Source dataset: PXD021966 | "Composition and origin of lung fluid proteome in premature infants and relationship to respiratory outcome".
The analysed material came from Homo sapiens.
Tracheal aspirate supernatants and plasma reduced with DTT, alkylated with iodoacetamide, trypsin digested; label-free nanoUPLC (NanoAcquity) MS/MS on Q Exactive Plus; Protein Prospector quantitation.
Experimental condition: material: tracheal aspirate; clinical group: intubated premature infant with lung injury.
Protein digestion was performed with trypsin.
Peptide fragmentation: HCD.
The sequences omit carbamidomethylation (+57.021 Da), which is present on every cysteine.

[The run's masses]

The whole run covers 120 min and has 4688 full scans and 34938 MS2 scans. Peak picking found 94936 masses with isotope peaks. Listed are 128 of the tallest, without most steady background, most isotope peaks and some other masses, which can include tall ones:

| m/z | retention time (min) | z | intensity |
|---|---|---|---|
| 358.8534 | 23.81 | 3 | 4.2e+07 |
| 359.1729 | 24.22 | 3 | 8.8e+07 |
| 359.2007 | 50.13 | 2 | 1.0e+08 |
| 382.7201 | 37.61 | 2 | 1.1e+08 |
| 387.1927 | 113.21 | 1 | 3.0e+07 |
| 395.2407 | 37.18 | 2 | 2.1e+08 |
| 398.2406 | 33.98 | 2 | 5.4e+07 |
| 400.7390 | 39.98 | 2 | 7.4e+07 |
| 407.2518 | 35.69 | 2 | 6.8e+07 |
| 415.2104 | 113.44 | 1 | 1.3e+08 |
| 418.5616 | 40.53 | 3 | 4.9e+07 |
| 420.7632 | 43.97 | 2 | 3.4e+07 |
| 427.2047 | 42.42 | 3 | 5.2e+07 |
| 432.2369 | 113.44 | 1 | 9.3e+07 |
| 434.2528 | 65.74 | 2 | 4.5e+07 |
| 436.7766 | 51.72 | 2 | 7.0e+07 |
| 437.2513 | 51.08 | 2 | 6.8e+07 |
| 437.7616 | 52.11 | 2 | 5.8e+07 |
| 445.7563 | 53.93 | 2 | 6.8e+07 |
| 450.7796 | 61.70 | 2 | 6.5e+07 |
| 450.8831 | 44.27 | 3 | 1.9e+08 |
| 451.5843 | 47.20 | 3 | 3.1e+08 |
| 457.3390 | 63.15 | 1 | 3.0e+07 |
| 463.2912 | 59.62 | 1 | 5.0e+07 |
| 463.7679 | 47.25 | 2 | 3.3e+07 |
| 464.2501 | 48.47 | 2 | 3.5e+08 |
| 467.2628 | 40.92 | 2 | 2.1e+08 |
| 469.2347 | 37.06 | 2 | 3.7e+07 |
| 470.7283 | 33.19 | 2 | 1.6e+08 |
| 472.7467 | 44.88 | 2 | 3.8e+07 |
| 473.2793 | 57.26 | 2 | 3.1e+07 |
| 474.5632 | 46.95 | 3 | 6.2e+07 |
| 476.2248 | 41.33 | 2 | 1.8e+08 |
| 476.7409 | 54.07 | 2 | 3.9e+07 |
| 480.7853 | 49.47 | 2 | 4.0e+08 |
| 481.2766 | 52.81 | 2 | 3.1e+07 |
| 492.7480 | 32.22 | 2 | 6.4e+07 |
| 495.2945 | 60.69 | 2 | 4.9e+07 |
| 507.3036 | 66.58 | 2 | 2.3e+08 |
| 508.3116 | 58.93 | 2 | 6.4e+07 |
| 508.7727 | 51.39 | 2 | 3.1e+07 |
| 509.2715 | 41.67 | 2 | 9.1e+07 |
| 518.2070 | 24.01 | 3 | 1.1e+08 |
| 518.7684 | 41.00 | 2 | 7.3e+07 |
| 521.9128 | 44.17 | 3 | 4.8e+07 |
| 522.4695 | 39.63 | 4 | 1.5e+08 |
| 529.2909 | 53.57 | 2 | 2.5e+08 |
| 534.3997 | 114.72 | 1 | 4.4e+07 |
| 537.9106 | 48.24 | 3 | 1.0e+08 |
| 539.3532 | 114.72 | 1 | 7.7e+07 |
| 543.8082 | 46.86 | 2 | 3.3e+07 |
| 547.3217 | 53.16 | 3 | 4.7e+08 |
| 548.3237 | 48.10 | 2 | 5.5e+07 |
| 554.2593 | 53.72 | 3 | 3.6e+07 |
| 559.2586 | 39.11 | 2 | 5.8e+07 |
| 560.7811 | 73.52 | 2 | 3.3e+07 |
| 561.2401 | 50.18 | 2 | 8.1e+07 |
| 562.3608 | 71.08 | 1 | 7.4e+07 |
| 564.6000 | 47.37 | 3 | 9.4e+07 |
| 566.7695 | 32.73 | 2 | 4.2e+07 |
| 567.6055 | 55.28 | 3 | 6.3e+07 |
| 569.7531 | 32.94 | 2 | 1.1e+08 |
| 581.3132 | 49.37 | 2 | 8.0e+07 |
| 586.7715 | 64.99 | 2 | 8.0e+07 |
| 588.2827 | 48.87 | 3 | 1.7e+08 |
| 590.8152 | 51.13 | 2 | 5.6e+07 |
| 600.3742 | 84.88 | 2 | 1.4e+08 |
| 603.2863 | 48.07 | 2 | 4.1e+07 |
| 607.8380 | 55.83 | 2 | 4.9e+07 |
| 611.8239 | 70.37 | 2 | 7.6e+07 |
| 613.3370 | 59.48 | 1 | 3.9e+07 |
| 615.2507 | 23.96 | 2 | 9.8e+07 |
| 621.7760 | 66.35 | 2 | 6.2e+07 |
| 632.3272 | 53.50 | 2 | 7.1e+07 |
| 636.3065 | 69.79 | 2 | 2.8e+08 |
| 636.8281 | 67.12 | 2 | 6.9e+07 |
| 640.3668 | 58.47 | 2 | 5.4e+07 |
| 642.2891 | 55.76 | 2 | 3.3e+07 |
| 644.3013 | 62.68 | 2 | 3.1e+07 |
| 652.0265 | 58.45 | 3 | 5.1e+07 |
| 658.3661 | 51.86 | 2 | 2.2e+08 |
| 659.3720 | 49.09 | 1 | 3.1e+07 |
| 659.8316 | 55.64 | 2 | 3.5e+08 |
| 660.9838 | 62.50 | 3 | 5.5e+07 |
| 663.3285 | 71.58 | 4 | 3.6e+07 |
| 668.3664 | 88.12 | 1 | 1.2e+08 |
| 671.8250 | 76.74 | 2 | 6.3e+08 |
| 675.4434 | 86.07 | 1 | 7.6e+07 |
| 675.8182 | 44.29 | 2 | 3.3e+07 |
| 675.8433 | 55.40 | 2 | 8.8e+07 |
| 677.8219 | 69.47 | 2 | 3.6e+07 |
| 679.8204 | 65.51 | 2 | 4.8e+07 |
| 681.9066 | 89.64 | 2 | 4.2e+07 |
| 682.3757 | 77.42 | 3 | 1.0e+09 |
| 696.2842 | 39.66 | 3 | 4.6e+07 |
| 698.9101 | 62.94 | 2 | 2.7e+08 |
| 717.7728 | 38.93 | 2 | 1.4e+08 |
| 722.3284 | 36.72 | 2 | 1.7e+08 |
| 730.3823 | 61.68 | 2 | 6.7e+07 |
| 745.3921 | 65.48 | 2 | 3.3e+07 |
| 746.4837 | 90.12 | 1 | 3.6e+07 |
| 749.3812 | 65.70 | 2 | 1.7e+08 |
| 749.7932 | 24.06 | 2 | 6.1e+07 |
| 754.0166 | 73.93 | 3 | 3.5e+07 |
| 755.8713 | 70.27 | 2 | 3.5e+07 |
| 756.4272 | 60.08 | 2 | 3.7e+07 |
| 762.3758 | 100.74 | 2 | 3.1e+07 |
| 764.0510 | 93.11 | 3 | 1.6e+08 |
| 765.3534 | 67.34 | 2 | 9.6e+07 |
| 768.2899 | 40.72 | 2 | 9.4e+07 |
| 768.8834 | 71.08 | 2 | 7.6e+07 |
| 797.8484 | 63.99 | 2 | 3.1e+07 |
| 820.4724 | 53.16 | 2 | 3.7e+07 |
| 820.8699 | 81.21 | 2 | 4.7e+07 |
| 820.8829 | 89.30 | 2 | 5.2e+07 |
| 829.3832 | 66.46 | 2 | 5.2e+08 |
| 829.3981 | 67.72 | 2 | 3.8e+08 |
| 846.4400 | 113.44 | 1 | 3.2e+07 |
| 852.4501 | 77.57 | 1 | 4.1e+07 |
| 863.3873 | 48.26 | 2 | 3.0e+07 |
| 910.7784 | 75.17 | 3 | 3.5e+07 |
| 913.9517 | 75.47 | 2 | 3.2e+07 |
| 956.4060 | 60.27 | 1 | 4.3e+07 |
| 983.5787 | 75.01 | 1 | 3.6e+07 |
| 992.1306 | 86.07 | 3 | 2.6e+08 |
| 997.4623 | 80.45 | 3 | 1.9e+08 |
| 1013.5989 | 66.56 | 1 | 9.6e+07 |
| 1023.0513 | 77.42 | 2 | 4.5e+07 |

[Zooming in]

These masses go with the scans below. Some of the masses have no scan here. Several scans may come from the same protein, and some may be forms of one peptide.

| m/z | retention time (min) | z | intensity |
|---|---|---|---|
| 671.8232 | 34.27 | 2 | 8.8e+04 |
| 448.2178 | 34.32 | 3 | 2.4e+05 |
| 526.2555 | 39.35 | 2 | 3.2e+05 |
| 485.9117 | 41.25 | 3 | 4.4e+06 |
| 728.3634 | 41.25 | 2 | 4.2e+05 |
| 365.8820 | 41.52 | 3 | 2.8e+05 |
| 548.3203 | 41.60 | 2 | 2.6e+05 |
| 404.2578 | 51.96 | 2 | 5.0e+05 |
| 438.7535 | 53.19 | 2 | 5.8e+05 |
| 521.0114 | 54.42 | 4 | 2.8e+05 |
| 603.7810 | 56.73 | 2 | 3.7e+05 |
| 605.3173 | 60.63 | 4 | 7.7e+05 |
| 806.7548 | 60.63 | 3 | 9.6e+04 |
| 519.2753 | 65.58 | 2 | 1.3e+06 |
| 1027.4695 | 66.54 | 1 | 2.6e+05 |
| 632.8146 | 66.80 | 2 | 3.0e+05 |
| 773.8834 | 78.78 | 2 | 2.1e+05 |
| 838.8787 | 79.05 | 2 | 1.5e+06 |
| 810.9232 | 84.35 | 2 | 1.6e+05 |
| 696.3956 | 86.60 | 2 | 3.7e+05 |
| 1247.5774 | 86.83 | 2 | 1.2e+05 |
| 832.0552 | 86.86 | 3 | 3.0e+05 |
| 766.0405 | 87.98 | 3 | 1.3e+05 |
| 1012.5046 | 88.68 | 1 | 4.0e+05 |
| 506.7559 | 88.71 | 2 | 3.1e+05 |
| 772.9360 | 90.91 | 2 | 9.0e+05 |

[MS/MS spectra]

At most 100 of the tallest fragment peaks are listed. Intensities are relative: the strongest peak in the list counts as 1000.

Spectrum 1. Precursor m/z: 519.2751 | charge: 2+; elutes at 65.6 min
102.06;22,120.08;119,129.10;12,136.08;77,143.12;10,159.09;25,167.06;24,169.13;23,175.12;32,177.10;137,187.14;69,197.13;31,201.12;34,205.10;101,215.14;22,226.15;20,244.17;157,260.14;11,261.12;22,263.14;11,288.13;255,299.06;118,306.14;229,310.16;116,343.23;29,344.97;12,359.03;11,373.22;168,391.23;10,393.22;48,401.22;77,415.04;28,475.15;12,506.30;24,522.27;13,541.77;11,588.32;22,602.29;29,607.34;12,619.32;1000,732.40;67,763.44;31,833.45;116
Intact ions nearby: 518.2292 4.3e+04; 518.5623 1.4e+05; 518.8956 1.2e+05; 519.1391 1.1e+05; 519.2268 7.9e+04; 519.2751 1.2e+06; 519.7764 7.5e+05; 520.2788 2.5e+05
Putative peptide: GFTIPEAFR
Reliability: 99%
Other candidates: none
Source protein: Chloride intracellular channel protein 1 (CLIC1, O00299)
Assignments:
175.12,y1+ +R
393.22,y3+ +AF
522.27,y4+ +E
619.32,y5+ +P
310.16,y5++
732.40,y6+ +I
833.45,y7+ +T
205.10,b2+ +GF
306.14,b3+ +T
602.29,y5-NH3+
288.13,b3-H2O+
401.22,b4-H2O+
177.10,a2+
187.14,int(TI-CO)
197.13,int(TI-H2O)
215.14,int(TI)
102.06,Imm-E
120.08,Imm-F

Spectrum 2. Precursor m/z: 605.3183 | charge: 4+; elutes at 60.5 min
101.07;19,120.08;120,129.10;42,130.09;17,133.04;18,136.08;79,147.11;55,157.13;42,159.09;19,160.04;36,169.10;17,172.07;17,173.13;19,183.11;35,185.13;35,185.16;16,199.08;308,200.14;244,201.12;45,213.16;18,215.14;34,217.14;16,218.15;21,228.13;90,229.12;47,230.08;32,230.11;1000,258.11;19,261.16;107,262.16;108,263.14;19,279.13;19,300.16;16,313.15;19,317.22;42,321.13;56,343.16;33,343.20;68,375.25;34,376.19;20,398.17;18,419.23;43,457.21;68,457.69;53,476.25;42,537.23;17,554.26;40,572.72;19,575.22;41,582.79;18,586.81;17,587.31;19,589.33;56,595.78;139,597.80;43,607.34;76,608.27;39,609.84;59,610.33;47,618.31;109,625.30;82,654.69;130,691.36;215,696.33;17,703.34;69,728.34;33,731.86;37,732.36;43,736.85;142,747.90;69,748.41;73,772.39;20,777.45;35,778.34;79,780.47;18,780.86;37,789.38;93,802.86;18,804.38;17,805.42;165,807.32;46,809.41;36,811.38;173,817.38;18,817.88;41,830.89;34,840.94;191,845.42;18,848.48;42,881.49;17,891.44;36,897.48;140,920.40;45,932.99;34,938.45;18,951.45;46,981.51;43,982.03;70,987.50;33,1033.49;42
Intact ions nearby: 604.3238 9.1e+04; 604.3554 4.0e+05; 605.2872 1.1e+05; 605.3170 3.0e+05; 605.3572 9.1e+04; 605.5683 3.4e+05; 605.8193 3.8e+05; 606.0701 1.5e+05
Putative peptide: NIDNPALADIYTEHAHQVVVAK
Reliability: 99%
Other candidates: none
Source protein: WD repeat-containing protein 1 (WDR1, O75083)
Assignments:
147.11,y1+ +K
218.15,y2+ +A
317.22,y3+ +V
780.47,y7+
609.84,y11++
691.36,y12++ +Y
747.90,y13++ +I
805.42,y14++ +D
840.94,y15++ +A
897.48,y16++ +L
932.99,y17++ +A
981.51,y18++ +P
654.69,y18+++
228.13,b2+ +NI
343.16,b3+ +D
457.21,b4+ +N
554.26,b5+ +P
625.30,b6+ +A
809.41,b8+ +LA
129.10,y1-H2O+
130.09,y1-NH3+
201.12,y2-NH3+
537.23,b5-NH3+
608.27,b6-NH3+
811.38,b15-NH3++
200.14,a2+
300.16,int(LAD)
398.17,int(DNPA)
101.07,Imm-Q
136.08,Imm-Y
748.41,y13++ isotope

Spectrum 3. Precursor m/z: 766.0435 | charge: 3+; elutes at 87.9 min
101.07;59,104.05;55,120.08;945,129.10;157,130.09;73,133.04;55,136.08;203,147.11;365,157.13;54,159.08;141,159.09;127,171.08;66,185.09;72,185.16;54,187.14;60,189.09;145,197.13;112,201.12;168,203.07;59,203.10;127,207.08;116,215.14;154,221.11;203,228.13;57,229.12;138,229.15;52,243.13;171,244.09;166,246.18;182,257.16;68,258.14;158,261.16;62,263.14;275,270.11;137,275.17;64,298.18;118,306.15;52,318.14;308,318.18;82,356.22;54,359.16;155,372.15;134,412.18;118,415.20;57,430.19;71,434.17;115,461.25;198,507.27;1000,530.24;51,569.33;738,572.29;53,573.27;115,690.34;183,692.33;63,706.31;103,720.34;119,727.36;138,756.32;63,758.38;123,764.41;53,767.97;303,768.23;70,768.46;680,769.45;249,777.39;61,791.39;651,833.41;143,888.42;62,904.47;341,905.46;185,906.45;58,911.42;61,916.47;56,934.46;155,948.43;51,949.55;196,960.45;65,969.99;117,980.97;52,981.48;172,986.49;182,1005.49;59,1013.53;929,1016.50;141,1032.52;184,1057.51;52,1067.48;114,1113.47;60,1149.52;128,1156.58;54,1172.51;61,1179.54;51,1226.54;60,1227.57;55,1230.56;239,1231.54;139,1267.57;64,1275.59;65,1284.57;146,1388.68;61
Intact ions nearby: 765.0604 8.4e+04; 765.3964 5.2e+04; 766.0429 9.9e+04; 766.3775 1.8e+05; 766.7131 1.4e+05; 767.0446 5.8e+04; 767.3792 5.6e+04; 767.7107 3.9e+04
Putative peptide: STFPMGSTVLDQQLGCLWQK
Reliability: 99%
Other candidates: none
Source protein: WD repeat-containing protein 1 (WDR1, O75083)
Assignments:
147.11,y1+ +K
275.17,y2+ +Q
461.25,y3+ +W
791.39,y6+ +GCL
904.47,y7+ +L
1032.52,y8+ +Q
1275.59,y10+ +DQ
1388.68,y11+ +L
980.97,y17++
189.09,b2+ +ST
129.10,y1-H2O+
130.09,y1-NH3+
257.16,y2-H2O+
258.14,y2-NH3+
572.29,y9-NH3++
171.08,b2-H2O+
318.14,b3-H2O+
415.20,b4-H2O+
372.15,int(DQQ)
573.27,int(PMGSTV)
101.07,Imm-Q
104.05,Imm-M
120.08,Imm-F
133.04,Imm-C(cam)
159.09,Imm-W

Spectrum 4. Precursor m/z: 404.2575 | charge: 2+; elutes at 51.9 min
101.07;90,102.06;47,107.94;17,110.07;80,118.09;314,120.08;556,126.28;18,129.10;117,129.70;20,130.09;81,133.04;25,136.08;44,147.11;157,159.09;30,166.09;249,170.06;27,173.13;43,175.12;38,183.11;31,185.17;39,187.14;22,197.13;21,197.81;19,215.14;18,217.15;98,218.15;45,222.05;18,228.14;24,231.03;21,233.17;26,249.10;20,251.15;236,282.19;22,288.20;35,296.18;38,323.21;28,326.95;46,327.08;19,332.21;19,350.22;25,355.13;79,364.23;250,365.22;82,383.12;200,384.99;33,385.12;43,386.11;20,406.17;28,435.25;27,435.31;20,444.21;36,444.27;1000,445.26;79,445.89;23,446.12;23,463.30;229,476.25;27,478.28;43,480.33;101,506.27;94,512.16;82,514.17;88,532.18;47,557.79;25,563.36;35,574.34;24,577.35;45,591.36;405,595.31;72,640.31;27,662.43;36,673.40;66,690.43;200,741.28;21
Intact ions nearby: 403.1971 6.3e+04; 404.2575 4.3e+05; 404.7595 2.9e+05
Putative peptide: LHIVQVV
Reliability: 95%
Other candidates: none
Source protein: Chloride intracellular channel protein 1 (CLIC1, O00299)
Assignments:
118.09,y1+ +V
217.15,y2+ +V
251.15,b2+ +LH
364.23,b3+ +I
463.30,b4+ +V
591.36,b5+ +Q
296.18,b5++
690.43,b6+ +V
673.40,b6-NH3+
435.31,a4+
563.36,a5+
350.22,int(HIV)
478.28,int(HIVQ)
101.07,Imm-Q
110.07,Imm-H

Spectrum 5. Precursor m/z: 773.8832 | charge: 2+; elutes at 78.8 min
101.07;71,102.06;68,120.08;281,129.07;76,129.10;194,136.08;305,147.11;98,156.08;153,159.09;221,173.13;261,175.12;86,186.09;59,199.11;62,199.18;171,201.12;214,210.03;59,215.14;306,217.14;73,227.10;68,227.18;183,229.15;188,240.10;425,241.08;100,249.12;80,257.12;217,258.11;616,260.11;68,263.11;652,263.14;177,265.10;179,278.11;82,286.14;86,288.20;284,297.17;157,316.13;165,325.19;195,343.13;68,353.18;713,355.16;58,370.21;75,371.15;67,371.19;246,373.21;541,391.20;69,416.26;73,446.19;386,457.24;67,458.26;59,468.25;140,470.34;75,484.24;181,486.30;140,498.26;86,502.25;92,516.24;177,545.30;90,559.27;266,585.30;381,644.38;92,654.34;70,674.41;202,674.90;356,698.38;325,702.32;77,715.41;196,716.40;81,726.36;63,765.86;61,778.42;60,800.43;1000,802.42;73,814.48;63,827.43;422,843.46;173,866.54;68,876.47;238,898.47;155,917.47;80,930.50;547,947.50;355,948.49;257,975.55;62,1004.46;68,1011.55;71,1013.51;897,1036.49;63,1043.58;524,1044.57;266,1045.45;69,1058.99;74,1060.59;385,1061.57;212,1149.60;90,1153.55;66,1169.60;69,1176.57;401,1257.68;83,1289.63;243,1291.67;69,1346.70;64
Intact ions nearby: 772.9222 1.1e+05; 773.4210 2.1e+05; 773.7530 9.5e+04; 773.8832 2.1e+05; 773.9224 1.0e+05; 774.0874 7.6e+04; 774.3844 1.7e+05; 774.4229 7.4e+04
Putative peptide: EQLYWELSQLTH
Reliability: 99%
Other candidates: none
Source protein: Mucin-16 (MUC16, Q8WXI7)
Assignments:
156.08,y1+ +H
257.12,y2+ +T
370.21,y3+ +L
498.26,y4+ +Q
585.30,y5+ +S
698.38,y6+ +L
827.43,y7+ +E
1013.51,y8+ +W
1176.57,y9+ +Y
258.11,b2+ +EQ
371.19,b3+ +L
240.10,b2-H2O+
241.08,b2-NH3+
353.18,b3-H2O+
516.24,b4-H2O+
702.32,b5-H2O+
102.06,a1+
101.07,Imm-Q
136.08,Imm-Y
159.09,Imm-W

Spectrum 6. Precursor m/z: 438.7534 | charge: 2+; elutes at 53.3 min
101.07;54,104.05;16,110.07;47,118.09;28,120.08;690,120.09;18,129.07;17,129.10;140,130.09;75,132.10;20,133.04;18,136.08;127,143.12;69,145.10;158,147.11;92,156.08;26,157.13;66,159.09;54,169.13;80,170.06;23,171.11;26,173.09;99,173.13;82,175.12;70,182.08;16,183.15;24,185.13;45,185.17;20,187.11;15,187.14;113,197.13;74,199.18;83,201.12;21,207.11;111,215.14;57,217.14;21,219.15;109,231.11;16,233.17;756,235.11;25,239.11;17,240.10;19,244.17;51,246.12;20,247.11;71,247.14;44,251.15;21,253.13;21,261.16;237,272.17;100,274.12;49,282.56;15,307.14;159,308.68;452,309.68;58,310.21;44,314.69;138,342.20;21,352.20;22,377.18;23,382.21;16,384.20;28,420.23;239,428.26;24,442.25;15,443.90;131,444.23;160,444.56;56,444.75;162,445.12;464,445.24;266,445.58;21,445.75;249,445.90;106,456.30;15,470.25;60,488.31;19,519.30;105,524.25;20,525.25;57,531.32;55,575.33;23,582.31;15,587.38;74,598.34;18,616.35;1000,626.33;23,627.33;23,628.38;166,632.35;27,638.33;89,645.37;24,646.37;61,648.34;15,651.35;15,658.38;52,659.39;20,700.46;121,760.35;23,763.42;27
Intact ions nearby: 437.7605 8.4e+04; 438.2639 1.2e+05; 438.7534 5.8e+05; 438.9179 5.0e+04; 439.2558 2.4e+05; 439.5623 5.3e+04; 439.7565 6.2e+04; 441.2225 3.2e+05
Putative peptide: IFPVLCK
Reliability: 99%
Other candidates: none
Source protein: Pyruvate kinase PKM (PKM, P14618)
Assignments:
147.11,y1+ +K
307.14,y2+ +C
420.23,y3+ +L
519.30,y4+ +V
616.35,y5+ +P
308.68,y5++
763.42,y6+ +F
382.21,y6++
261.16,b2+ +IF
129.10,y1-H2O+
130.09,y1-NH3+
233.17,a2+
169.13,int(PV-CO)
197.13,int(PV)
274.12,int(LC)
310.21,int(PVL)
470.25,int(PVLC)
120.08,Imm-F
133.04,Imm-C(cam)

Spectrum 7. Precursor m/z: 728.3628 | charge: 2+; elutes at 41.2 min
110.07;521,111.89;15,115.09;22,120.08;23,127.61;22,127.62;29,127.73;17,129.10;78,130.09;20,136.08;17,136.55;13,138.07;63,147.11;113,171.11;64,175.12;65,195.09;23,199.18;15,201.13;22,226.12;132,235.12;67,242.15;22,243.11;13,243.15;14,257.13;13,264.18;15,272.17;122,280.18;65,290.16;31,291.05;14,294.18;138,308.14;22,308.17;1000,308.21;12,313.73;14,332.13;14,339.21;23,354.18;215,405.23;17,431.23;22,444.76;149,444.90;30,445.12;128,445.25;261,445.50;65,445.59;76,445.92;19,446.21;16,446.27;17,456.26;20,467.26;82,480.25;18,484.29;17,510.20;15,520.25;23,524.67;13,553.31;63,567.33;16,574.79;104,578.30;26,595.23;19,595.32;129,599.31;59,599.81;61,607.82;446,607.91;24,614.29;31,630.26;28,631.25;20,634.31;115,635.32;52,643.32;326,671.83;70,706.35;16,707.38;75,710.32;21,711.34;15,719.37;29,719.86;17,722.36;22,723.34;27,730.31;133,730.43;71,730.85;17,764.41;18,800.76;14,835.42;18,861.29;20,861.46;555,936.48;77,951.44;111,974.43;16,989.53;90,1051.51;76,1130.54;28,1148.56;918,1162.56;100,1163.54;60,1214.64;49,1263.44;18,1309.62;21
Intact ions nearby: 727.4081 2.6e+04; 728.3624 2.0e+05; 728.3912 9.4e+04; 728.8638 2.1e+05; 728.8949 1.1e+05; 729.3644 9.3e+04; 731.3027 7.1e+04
Putative peptide: LGHPDTLNQGEFK
Reliability: 99%
Other candidates: none
Source protein: Protein S100-A9 (S100A9, P06702)
Assignments:
147.11,y1+ +K
294.18,y2+ +F
480.25,y4+ +GE
722.36,y6+ +NQ
936.48,y8+ +TL
1051.51,y9+ +D
1148.56,y10+ +P
574.79,y10++
643.32,y11++ +H
671.83,y12++ +G
171.11,b2+ +LG
308.17,b3+ +H
405.23,b4+ +P
520.25,b5+ +D
1162.56,b11+
1309.62,b12+ +F
129.10,y1-H2O+
130.09,y1-NH3+
1130.54,y10-H2O+
634.31,y11-H2O++
290.16,b3-H2O+
280.18,a3+
719.37,p-H2O++
719.86,p-NH3++
195.09,int(GH)
235.12,int(HP)
243.11,int(NQ)
110.07,Imm-H
120.08,Imm-F

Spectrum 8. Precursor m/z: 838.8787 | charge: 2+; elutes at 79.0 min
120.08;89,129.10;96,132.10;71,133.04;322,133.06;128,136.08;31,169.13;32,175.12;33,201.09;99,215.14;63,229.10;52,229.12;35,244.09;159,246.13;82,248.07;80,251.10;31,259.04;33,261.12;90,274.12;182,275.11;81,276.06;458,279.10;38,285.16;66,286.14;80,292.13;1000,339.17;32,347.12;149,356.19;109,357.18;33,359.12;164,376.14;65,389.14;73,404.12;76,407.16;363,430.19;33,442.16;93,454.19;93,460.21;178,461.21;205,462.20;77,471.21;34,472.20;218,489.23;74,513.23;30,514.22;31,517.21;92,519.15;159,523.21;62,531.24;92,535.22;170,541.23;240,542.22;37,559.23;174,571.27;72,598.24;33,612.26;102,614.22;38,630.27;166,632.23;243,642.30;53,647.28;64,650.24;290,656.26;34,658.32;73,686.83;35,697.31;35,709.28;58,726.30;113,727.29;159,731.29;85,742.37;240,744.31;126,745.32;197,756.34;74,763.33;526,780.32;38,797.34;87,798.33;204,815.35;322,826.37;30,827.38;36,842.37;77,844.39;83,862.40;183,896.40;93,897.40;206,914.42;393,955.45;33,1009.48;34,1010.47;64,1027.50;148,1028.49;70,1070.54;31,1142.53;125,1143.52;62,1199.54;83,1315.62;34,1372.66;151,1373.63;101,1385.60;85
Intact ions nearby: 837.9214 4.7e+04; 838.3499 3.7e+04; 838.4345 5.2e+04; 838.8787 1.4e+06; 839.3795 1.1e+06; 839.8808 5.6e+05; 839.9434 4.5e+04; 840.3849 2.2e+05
Putative peptide: AEGSDVANAVLDGADCI
Reliability: 99%
Other candidates: none
Source protein: Pyruvate kinase PKM (PKM, P14618)
Assignments:
132.10,y1+ +I
292.13,y2+ +C
407.16,y3+ +D
535.22,y5+ +GA
650.24,y6+ +D
763.33,y7+ +L
862.40,y8+ +V
201.09,b2+ +AE
559.23,b6+
630.27,b7+ +A
744.31,b8+ +N
815.35,b9+ +A
914.42,b10+ +V
1027.50,b11+ +L
1142.53,b12+ +D
1199.54,b13+ +G
274.12,y2-H2O+
517.21,y5-H2O+
632.23,y6-H2O+
745.32,y7-H2O+
844.39,y8-H2O+
442.16,b5-H2O+
541.23,b6-H2O+
612.26,b7-H2O+
726.30,b8-H2O+
727.29,b8-NH3+
797.34,b9-H2O+
798.33,b9-NH3+
896.40,b10-H2O+
897.40,b10-NH3+
1010.47,b11-NH3+
531.24,a6+
229.12,int(LD)
244.09,int(DGA)
248.07,int(DC-CO)
276.06,int(DC)
285.16,int(VAN)
286.14,int(DVA)
356.19,int(VANA)
357.18,int(LDGA)
359.12,int(DGAD)
404.12,int(GADC)
133.04,Imm-C(cam)

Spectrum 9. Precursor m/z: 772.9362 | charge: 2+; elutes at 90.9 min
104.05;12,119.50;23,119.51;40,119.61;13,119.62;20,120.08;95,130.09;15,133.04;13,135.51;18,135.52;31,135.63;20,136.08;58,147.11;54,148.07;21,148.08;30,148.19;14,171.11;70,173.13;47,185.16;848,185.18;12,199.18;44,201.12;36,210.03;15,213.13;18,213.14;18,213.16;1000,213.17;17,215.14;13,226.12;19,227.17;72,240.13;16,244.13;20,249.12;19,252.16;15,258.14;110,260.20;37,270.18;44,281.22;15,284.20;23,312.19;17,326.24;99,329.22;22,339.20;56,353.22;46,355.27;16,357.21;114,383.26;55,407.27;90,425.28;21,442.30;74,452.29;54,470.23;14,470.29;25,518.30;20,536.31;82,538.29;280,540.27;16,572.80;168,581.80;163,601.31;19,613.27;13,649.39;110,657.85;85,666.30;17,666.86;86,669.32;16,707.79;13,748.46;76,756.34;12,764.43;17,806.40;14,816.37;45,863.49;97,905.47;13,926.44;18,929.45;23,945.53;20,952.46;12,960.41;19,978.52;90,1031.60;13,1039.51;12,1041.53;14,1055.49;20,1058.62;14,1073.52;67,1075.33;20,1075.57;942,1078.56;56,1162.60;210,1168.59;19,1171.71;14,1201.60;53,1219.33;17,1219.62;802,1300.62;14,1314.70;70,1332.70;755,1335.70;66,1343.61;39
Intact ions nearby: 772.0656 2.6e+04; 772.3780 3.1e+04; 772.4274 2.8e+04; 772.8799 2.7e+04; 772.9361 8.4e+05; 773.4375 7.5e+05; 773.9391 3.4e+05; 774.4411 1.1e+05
Putative peptide: VILGSPDDVLEFLK
Reliability: 99%
Other candidates: none
Source protein: Fructose-1,6-bisphosphatase 1 (FBP1, P09467)
Assignments:
147.11,y1+ +K
260.20,y2+ +L
407.27,y3+ +F
536.31,y4+ +E
649.39,y5+ +L
748.46,y6+ +V
863.49,y7+ +D
978.52,y8+ +D
1075.57,y9+ +P
538.29,y9++
1162.60,y10+ +S
581.80,y10++
1219.62,y11+ +G
1332.70,y12+ +L
666.86,y12++
213.16,b2+ +VI
326.24,b3+ +L
383.26,b4+ +G
130.09,y1-NH3+
518.30,y4-H2O+
572.80,y10-H2O++
601.31,y11-H2O++
1314.70,y12-H2O+
657.85,y12-H2O++
452.29,b5-H2O+
185.16,a2+
355.27,a4+
171.11,int(LG)
199.18,int(IL-CO)
227.17,int(IL)
240.13,int(LGS-H2O)
258.14,int(LGS)
284.20,int(ILG)
120.08,Imm-F

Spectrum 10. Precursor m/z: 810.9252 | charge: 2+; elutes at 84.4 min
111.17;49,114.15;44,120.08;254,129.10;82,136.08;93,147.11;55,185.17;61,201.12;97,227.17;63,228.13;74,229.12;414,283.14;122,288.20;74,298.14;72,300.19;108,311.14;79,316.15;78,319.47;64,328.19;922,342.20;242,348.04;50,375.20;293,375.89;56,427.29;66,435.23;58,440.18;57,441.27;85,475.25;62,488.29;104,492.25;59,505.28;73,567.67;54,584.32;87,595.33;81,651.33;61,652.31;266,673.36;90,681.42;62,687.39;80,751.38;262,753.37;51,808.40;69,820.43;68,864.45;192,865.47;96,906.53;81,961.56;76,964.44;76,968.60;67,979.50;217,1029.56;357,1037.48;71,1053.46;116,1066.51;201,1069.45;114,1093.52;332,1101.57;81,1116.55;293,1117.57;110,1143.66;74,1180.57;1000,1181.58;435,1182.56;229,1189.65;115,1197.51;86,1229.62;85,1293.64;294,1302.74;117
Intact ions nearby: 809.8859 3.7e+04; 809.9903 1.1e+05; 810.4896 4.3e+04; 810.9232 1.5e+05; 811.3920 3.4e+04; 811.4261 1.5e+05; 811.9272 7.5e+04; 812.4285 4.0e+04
Putative peptide: LDVLSNDLVM(+15.99)NMLK
Reliability: 90%
Other candidates: LDVLSNDLVMNM(+15.99)LK 10%
These differ only in where the modification sits.
Source protein: Fructose-1,6-bisphosphatase 1 (FBP1, P09467)
Assignments under the best match:
147.11,y1+ +K
505.28,y4+ +NML
652.31,y5+ +M(+15.99)
751.38,y6+ +V
864.45,y7+ +L
979.50,y8+ +D
1093.52,y9+ +N
1180.57,y10+ +S
1293.64,y11+ +L
229.12,b2+ +LD
328.19,b3+ +V
441.27,b4+ +L
1116.55,b10+
129.10,y1-H2O+
687.39,y6-CH4SO+
201.12,a2+
300.19,a3+

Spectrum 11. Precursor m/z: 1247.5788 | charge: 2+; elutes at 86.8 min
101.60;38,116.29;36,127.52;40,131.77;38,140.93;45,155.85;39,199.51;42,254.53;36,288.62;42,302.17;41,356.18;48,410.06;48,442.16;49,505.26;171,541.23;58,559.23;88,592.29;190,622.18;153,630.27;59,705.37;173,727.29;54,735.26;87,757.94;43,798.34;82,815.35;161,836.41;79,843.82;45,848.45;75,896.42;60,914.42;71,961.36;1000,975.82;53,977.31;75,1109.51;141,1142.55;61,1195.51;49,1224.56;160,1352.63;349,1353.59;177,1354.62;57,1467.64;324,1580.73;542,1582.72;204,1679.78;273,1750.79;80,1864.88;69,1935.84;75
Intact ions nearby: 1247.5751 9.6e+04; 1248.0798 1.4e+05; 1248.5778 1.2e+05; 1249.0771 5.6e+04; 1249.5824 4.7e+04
Compared with scan 8, the neutral mass is about 817.40 Da heavier. Recurring here: that scan's b6+, b7+, b9+ and b10+. Moved by the same mass: that scan's y3+ to 1224.56 (y11+ here), y5+ to 1352.63 (y13+ here), y6+ to 1467.64 (y14+ here), y7+ to 1580.73 (y15+ here), y8+ to 1679.78 (y16+ here).
Putative peptide: AEGSDVANAVLDGADCIMLSGETAK
Reliability: 90%
Other candidates: none
Source protein: Pyruvate kinase PKM (PKM, P14618)
Assignments:
505.26,y5+
592.29,y6+ +S
705.37,y7+ +L
836.41,y8+ +M
1224.56,y11+ +DCI
1352.63,y13+ +GA
1467.64,y14+ +D
1580.73,y15+ +L
1679.78,y16+ +V
1864.88,y18+ +NA
559.23,b6+
630.27,b7+ +A
815.35,b9+ +NA
914.42,b10+ +V
302.17,y3-NH3+
442.16,b5-H2O+
541.23,b6-H2O+
727.29,b8-NH3+
798.34,b9-NH3+
896.42,b10-H2O+

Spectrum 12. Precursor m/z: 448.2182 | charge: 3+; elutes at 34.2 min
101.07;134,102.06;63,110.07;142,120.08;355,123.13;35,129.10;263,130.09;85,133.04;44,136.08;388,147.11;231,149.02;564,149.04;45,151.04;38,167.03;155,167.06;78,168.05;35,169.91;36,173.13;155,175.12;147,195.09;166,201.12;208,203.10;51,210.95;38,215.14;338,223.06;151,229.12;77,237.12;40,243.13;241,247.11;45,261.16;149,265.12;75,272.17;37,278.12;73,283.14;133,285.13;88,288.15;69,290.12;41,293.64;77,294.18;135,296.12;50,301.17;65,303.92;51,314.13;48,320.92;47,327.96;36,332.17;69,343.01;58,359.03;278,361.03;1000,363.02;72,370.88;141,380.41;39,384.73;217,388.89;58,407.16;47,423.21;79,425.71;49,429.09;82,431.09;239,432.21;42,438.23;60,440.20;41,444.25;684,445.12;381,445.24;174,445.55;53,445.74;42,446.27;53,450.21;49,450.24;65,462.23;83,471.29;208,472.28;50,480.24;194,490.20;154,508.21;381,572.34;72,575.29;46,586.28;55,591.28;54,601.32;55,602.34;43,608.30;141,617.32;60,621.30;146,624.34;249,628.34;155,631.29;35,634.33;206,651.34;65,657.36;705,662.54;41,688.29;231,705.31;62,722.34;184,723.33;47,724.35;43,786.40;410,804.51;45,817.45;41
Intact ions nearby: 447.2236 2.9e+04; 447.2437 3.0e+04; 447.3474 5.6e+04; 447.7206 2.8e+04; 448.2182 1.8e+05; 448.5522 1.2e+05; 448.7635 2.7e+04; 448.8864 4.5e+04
Relative to scan 7, this peptide measures about 113.08 Da lighter. The peaks in common include that scan's y1+, y2+ and y4+.
Putative peptide: GHPDTLNQGEFK
Reliability: 99%
Other candidates: none
Source protein: Protein S100-A9 (S100A9, P06702)
Assignments:
147.11,y1+ +K
294.18,y2+ +F
480.24,y4+ +GE
608.30,y5+ +Q
722.34,y6+ +N
195.09,b2+ +GH
407.16,b4+ +PD
508.21,b5+ +T
621.30,b6+ +L
129.10,y1-H2O+
130.09,y1-NH3+
462.23,y4-H2O+
591.28,y5-NH3+
705.31,y6-NH3+
490.20,b5-H2O+
101.07,Imm-Q
102.06,Imm-E
110.07,Imm-H
120.08,Imm-F

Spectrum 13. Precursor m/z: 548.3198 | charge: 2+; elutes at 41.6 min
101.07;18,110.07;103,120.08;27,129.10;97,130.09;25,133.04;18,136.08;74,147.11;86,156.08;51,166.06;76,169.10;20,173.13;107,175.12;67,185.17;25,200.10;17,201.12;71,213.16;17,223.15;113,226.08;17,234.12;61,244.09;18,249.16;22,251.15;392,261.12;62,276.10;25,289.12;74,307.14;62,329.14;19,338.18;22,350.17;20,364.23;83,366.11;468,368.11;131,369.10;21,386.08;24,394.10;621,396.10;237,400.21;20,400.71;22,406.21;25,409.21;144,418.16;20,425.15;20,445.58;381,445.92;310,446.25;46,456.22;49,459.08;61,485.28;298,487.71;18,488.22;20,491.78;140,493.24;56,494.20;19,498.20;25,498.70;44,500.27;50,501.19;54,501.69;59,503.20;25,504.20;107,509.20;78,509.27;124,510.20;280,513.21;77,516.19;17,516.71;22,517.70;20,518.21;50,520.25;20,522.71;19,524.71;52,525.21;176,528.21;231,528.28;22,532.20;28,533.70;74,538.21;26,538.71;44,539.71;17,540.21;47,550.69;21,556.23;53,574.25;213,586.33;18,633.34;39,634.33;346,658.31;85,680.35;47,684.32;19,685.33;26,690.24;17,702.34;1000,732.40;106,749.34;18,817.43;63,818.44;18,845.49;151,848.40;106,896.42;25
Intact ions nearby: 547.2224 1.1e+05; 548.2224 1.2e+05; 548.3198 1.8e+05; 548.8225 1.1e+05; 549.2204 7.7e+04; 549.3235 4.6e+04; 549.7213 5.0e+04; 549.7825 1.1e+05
Relative to scan 4, this peptide measures about 288.12 Da heavier. The peaks in common include scan 4's b2+ and b3+. Moved by the same mass: that scan's y1+ to 406.21 (y3+ here).
Putative peptide: LHIVQVVCK
Reliability: 90%
Other candidates: none
Source protein: Chloride intracellular channel protein 1 (CLIC1, O00299)
Assignments:
147.11,y1+ +K
307.14,y2+ +C
406.21,y3+ +V
633.34,y5+ +QV
732.40,y6+ +V
845.49,y7+ +I
491.78,y8++ +H
251.15,b2+ +LH
364.23,b3+ +I
129.10,y1-H2O+
130.09,y1-NH3+
223.15,a2+
101.07,Imm-Q
110.07,Imm-H
133.04,Imm-C(cam)

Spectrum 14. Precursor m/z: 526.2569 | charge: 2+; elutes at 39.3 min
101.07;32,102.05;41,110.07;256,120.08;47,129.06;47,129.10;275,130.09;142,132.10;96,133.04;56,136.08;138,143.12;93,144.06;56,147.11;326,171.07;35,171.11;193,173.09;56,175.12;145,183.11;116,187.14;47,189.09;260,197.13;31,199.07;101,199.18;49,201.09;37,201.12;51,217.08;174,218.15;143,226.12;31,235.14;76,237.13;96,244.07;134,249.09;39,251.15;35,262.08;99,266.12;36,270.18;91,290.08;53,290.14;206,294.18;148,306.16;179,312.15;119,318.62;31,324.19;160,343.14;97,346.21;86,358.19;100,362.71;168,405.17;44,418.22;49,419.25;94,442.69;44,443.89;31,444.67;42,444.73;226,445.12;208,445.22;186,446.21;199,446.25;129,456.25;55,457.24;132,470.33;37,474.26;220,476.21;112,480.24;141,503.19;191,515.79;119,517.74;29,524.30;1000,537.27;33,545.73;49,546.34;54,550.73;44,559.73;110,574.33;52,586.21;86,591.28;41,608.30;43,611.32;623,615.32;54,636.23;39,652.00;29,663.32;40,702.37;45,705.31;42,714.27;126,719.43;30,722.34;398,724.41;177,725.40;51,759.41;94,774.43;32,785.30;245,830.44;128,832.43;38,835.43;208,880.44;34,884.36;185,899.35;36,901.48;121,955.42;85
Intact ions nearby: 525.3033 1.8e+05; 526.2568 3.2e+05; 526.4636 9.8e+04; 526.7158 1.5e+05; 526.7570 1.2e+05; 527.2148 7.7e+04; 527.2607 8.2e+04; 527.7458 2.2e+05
Relative to scan 12, this peptide measures about 291.13 Da lighter. Recurring here: that scan's y1+, y2+, y4+, y5+ and y6+. Moved by the same mass: scan 12's b5+ to 217.08 (b2+ here).
Putative peptide: DTLNQGEFK
Reliability: 99%
Other candidates: none
Source protein: Protein S100-A9 (S100A9, P06702)
Assignments:
147.11,y1+ +K
294.18,y2+ +F
480.24,y4+ +GE
608.30,y5+ +Q
722.34,y6+ +N
835.43,y7+ +L
418.22,y7++
217.08,b2+ +DT
129.10,y1-H2O+
130.09,y1-NH3+
591.28,y5-NH3+
705.31,y6-NH3+
199.07,b2-H2O+
312.15,b3-H2O+
189.09,a2+
517.74,p-NH3++
101.07,Imm-Q
102.05,Imm-E
120.08,Imm-F

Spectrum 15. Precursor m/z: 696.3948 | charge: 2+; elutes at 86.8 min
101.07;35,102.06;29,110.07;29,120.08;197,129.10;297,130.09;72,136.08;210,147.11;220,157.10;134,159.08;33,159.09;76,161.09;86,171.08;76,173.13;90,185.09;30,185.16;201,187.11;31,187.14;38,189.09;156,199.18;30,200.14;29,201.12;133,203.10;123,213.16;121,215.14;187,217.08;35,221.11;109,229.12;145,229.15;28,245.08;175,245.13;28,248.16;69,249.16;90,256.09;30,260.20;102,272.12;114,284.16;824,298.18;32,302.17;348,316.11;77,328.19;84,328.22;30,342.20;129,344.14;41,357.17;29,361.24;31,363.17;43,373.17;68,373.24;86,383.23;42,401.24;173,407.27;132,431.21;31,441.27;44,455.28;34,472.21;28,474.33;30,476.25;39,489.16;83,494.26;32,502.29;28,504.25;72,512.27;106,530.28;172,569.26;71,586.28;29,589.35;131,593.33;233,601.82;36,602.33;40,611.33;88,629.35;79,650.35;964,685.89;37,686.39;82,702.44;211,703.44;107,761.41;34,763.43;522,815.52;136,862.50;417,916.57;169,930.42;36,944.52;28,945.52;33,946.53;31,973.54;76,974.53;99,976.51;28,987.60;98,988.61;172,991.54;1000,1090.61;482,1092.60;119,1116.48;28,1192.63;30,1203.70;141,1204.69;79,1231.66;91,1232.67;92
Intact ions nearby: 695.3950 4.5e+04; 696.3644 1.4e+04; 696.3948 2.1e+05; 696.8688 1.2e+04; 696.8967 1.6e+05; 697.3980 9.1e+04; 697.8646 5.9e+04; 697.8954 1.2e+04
Putative peptide: STLVEVLGGEFLK
Reliability: 99%
Other candidates: none
Source protein: Importin subunit beta-1 (KPNB1, Q14974)
Assignments:
147.11,y1+ +K
260.20,y2+ +L
407.27,y3+ +F
593.33,y5+ +GE
650.35,y6+ +G
763.43,y7+ +L
862.50,y8+ +V
991.54,y9+ +E
1090.61,y10+ +V
1203.70,y11+ +L
189.09,b2+ +ST
302.17,b3+ +L
401.24,b4+ +V
530.28,b5+ +E
629.35,b6+ +V
129.10,y1-H2O+
130.09,y1-NH3+
973.54,y9-H2O+
171.08,b2-H2O+
284.16,b3-H2O+
383.23,b4-H2O+
512.27,b5-H2O+
611.33,b6-H2O+
161.09,a2+
373.24,a4+
502.29,a5+
185.16,int(LV-CO)
187.14,int(TL-CO)
201.12,int(VE-CO)
213.16,int(LV)
215.14,int(TL)
229.12,int(VE)
328.19,int(VEV)
342.20,int(LVE)
357.17,int(LGGE)
441.27,int(LVEV)
102.06,Imm-E
120.08,Imm-F

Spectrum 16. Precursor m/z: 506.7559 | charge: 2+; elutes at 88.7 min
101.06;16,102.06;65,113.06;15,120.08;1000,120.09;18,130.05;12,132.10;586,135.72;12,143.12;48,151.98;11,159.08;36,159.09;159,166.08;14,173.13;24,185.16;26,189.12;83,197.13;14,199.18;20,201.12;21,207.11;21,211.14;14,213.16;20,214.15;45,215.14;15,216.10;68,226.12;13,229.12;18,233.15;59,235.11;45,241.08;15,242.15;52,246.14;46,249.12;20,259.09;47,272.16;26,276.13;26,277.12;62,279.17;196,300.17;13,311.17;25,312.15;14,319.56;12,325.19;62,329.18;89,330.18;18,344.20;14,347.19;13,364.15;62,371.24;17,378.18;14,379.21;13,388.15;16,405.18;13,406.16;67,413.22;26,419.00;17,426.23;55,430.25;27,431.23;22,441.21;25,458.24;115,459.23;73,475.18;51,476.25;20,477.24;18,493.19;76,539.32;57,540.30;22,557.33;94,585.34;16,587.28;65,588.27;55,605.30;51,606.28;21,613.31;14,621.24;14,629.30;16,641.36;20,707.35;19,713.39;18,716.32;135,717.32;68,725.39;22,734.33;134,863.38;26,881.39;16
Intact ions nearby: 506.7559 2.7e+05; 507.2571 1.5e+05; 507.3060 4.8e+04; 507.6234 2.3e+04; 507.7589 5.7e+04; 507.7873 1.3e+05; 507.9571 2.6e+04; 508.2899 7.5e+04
Putative peptide: QLSFEEFI
Reliability: 99%
Other candidates: none
Source protein: Protein S100-A9 (S100A9, P06702)
Assignments:
132.10,y1+ +I
279.17,y2+ +F
242.15,b2+ +QL
329.18,b3+ +S
476.25,b4+ +F
605.30,b5+ +E
734.33,b6+ +E
881.39,b7+ +F
311.17,b3-H2O+
312.15,b3-NH3+
458.24,b4-H2O+
459.23,b4-NH3+
587.28,b5-H2O+
588.27,b5-NH3+
716.32,b6-H2O+
863.38,b7-H2O+
214.15,a2+
173.13,int(LS-CO)
201.12,int(LS)
207.11,int(SF-CO)
235.11,int(SF)
241.08,int(EE-H2O)
249.12,int(FE-CO)
259.09,int(EE)
277.12,int(FE)
364.15,int(SFE)
388.15,int(FEE-H2O)
406.16,int(FEE)
477.24,int(LSFE)
493.19,int(SFEE)
102.06,Imm-E
120.08,Imm-F

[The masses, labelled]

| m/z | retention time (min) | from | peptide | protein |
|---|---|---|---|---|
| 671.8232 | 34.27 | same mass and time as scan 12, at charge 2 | GHPDTLNQGEFK | S100A9 |
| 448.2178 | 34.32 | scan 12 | GHPDTLNQGEFK | S100A9 |
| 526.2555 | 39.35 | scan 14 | DTLNQGEFK | S100A9 |
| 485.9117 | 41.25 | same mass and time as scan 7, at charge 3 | LGHPDTLNQGEFK | S100A9 |
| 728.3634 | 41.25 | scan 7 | LGHPDTLNQGEFK | S100A9 |
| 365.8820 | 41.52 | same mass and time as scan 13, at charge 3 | LHIVQVVCK | CLIC1 |
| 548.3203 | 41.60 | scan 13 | LHIVQVVCK | CLIC1 |
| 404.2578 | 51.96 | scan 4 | LHIVQVV | CLIC1 |
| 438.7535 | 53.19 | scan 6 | IFPVLCK | PKM |
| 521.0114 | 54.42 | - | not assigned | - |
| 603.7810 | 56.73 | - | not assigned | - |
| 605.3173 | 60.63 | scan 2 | NIDNPALADIYTEHAHQVVVAK | WDR1 |
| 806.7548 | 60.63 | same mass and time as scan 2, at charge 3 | NIDNPALADIYTEHAHQVVVAK | WDR1 |
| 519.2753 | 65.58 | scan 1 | GFTIPEAFR | CLIC1 |
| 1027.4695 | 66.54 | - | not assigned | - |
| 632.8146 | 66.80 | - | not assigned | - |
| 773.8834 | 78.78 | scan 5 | EQLYWELSQLTH | MUC16 |
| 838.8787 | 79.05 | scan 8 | AEGSDVANAVLDGADCI | PKM |
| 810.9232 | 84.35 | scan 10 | LDVLSNDLVM(+15.99)NMLK (site uncertain) | FBP1 |
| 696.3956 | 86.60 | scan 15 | STLVEVLGGEFLK | KPNB1 |
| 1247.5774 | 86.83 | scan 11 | AEGSDVANAVLDGADCIMLSGETAK | PKM |
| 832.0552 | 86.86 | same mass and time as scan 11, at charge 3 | AEGSDVANAVLDGADCIMLSGETAK | PKM |
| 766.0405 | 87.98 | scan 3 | STFPMGSTVLDQQLGCLWQK | WDR1 |
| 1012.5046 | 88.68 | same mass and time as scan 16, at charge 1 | QLSFEEFI | S100A9 |
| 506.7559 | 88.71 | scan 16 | QLSFEEFI | S100A9 |
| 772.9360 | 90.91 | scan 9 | VILGSPDDVLEFLK | FBP1 |

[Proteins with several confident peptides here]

- Scans 1, 4 and 13: 3 peptides of Chloride intracellular channel protein 1 (CLIC1, O00299). These scans cover residues 184-192 and 196-204 of its 241 residues.
- Scans 2 and 3: 2 peptides of WD repeat-containing protein 1 (WDR1, O75083). These scans cover residues 44-65 and 270-289 of its 606 residues.
- Scans 6, 8 and 11: 3 peptides of Pyruvate kinase PKM (PKM, P14618). These scans cover residues 343-367 and 469-475 of its 531 residues.
- Scans 7, 12, 14 and 16: 4 peptides of Protein S100-A9 (S100A9, P06702). These scans cover residues 26-38 and 73-80 of its 114 residues.
- Scans 9 and 10: 2 peptides of Fructose-1,6-bisphosphatase 1 (FBP1, P09467). These scans cover residues 74-87 and 317-330 of its 338 residues.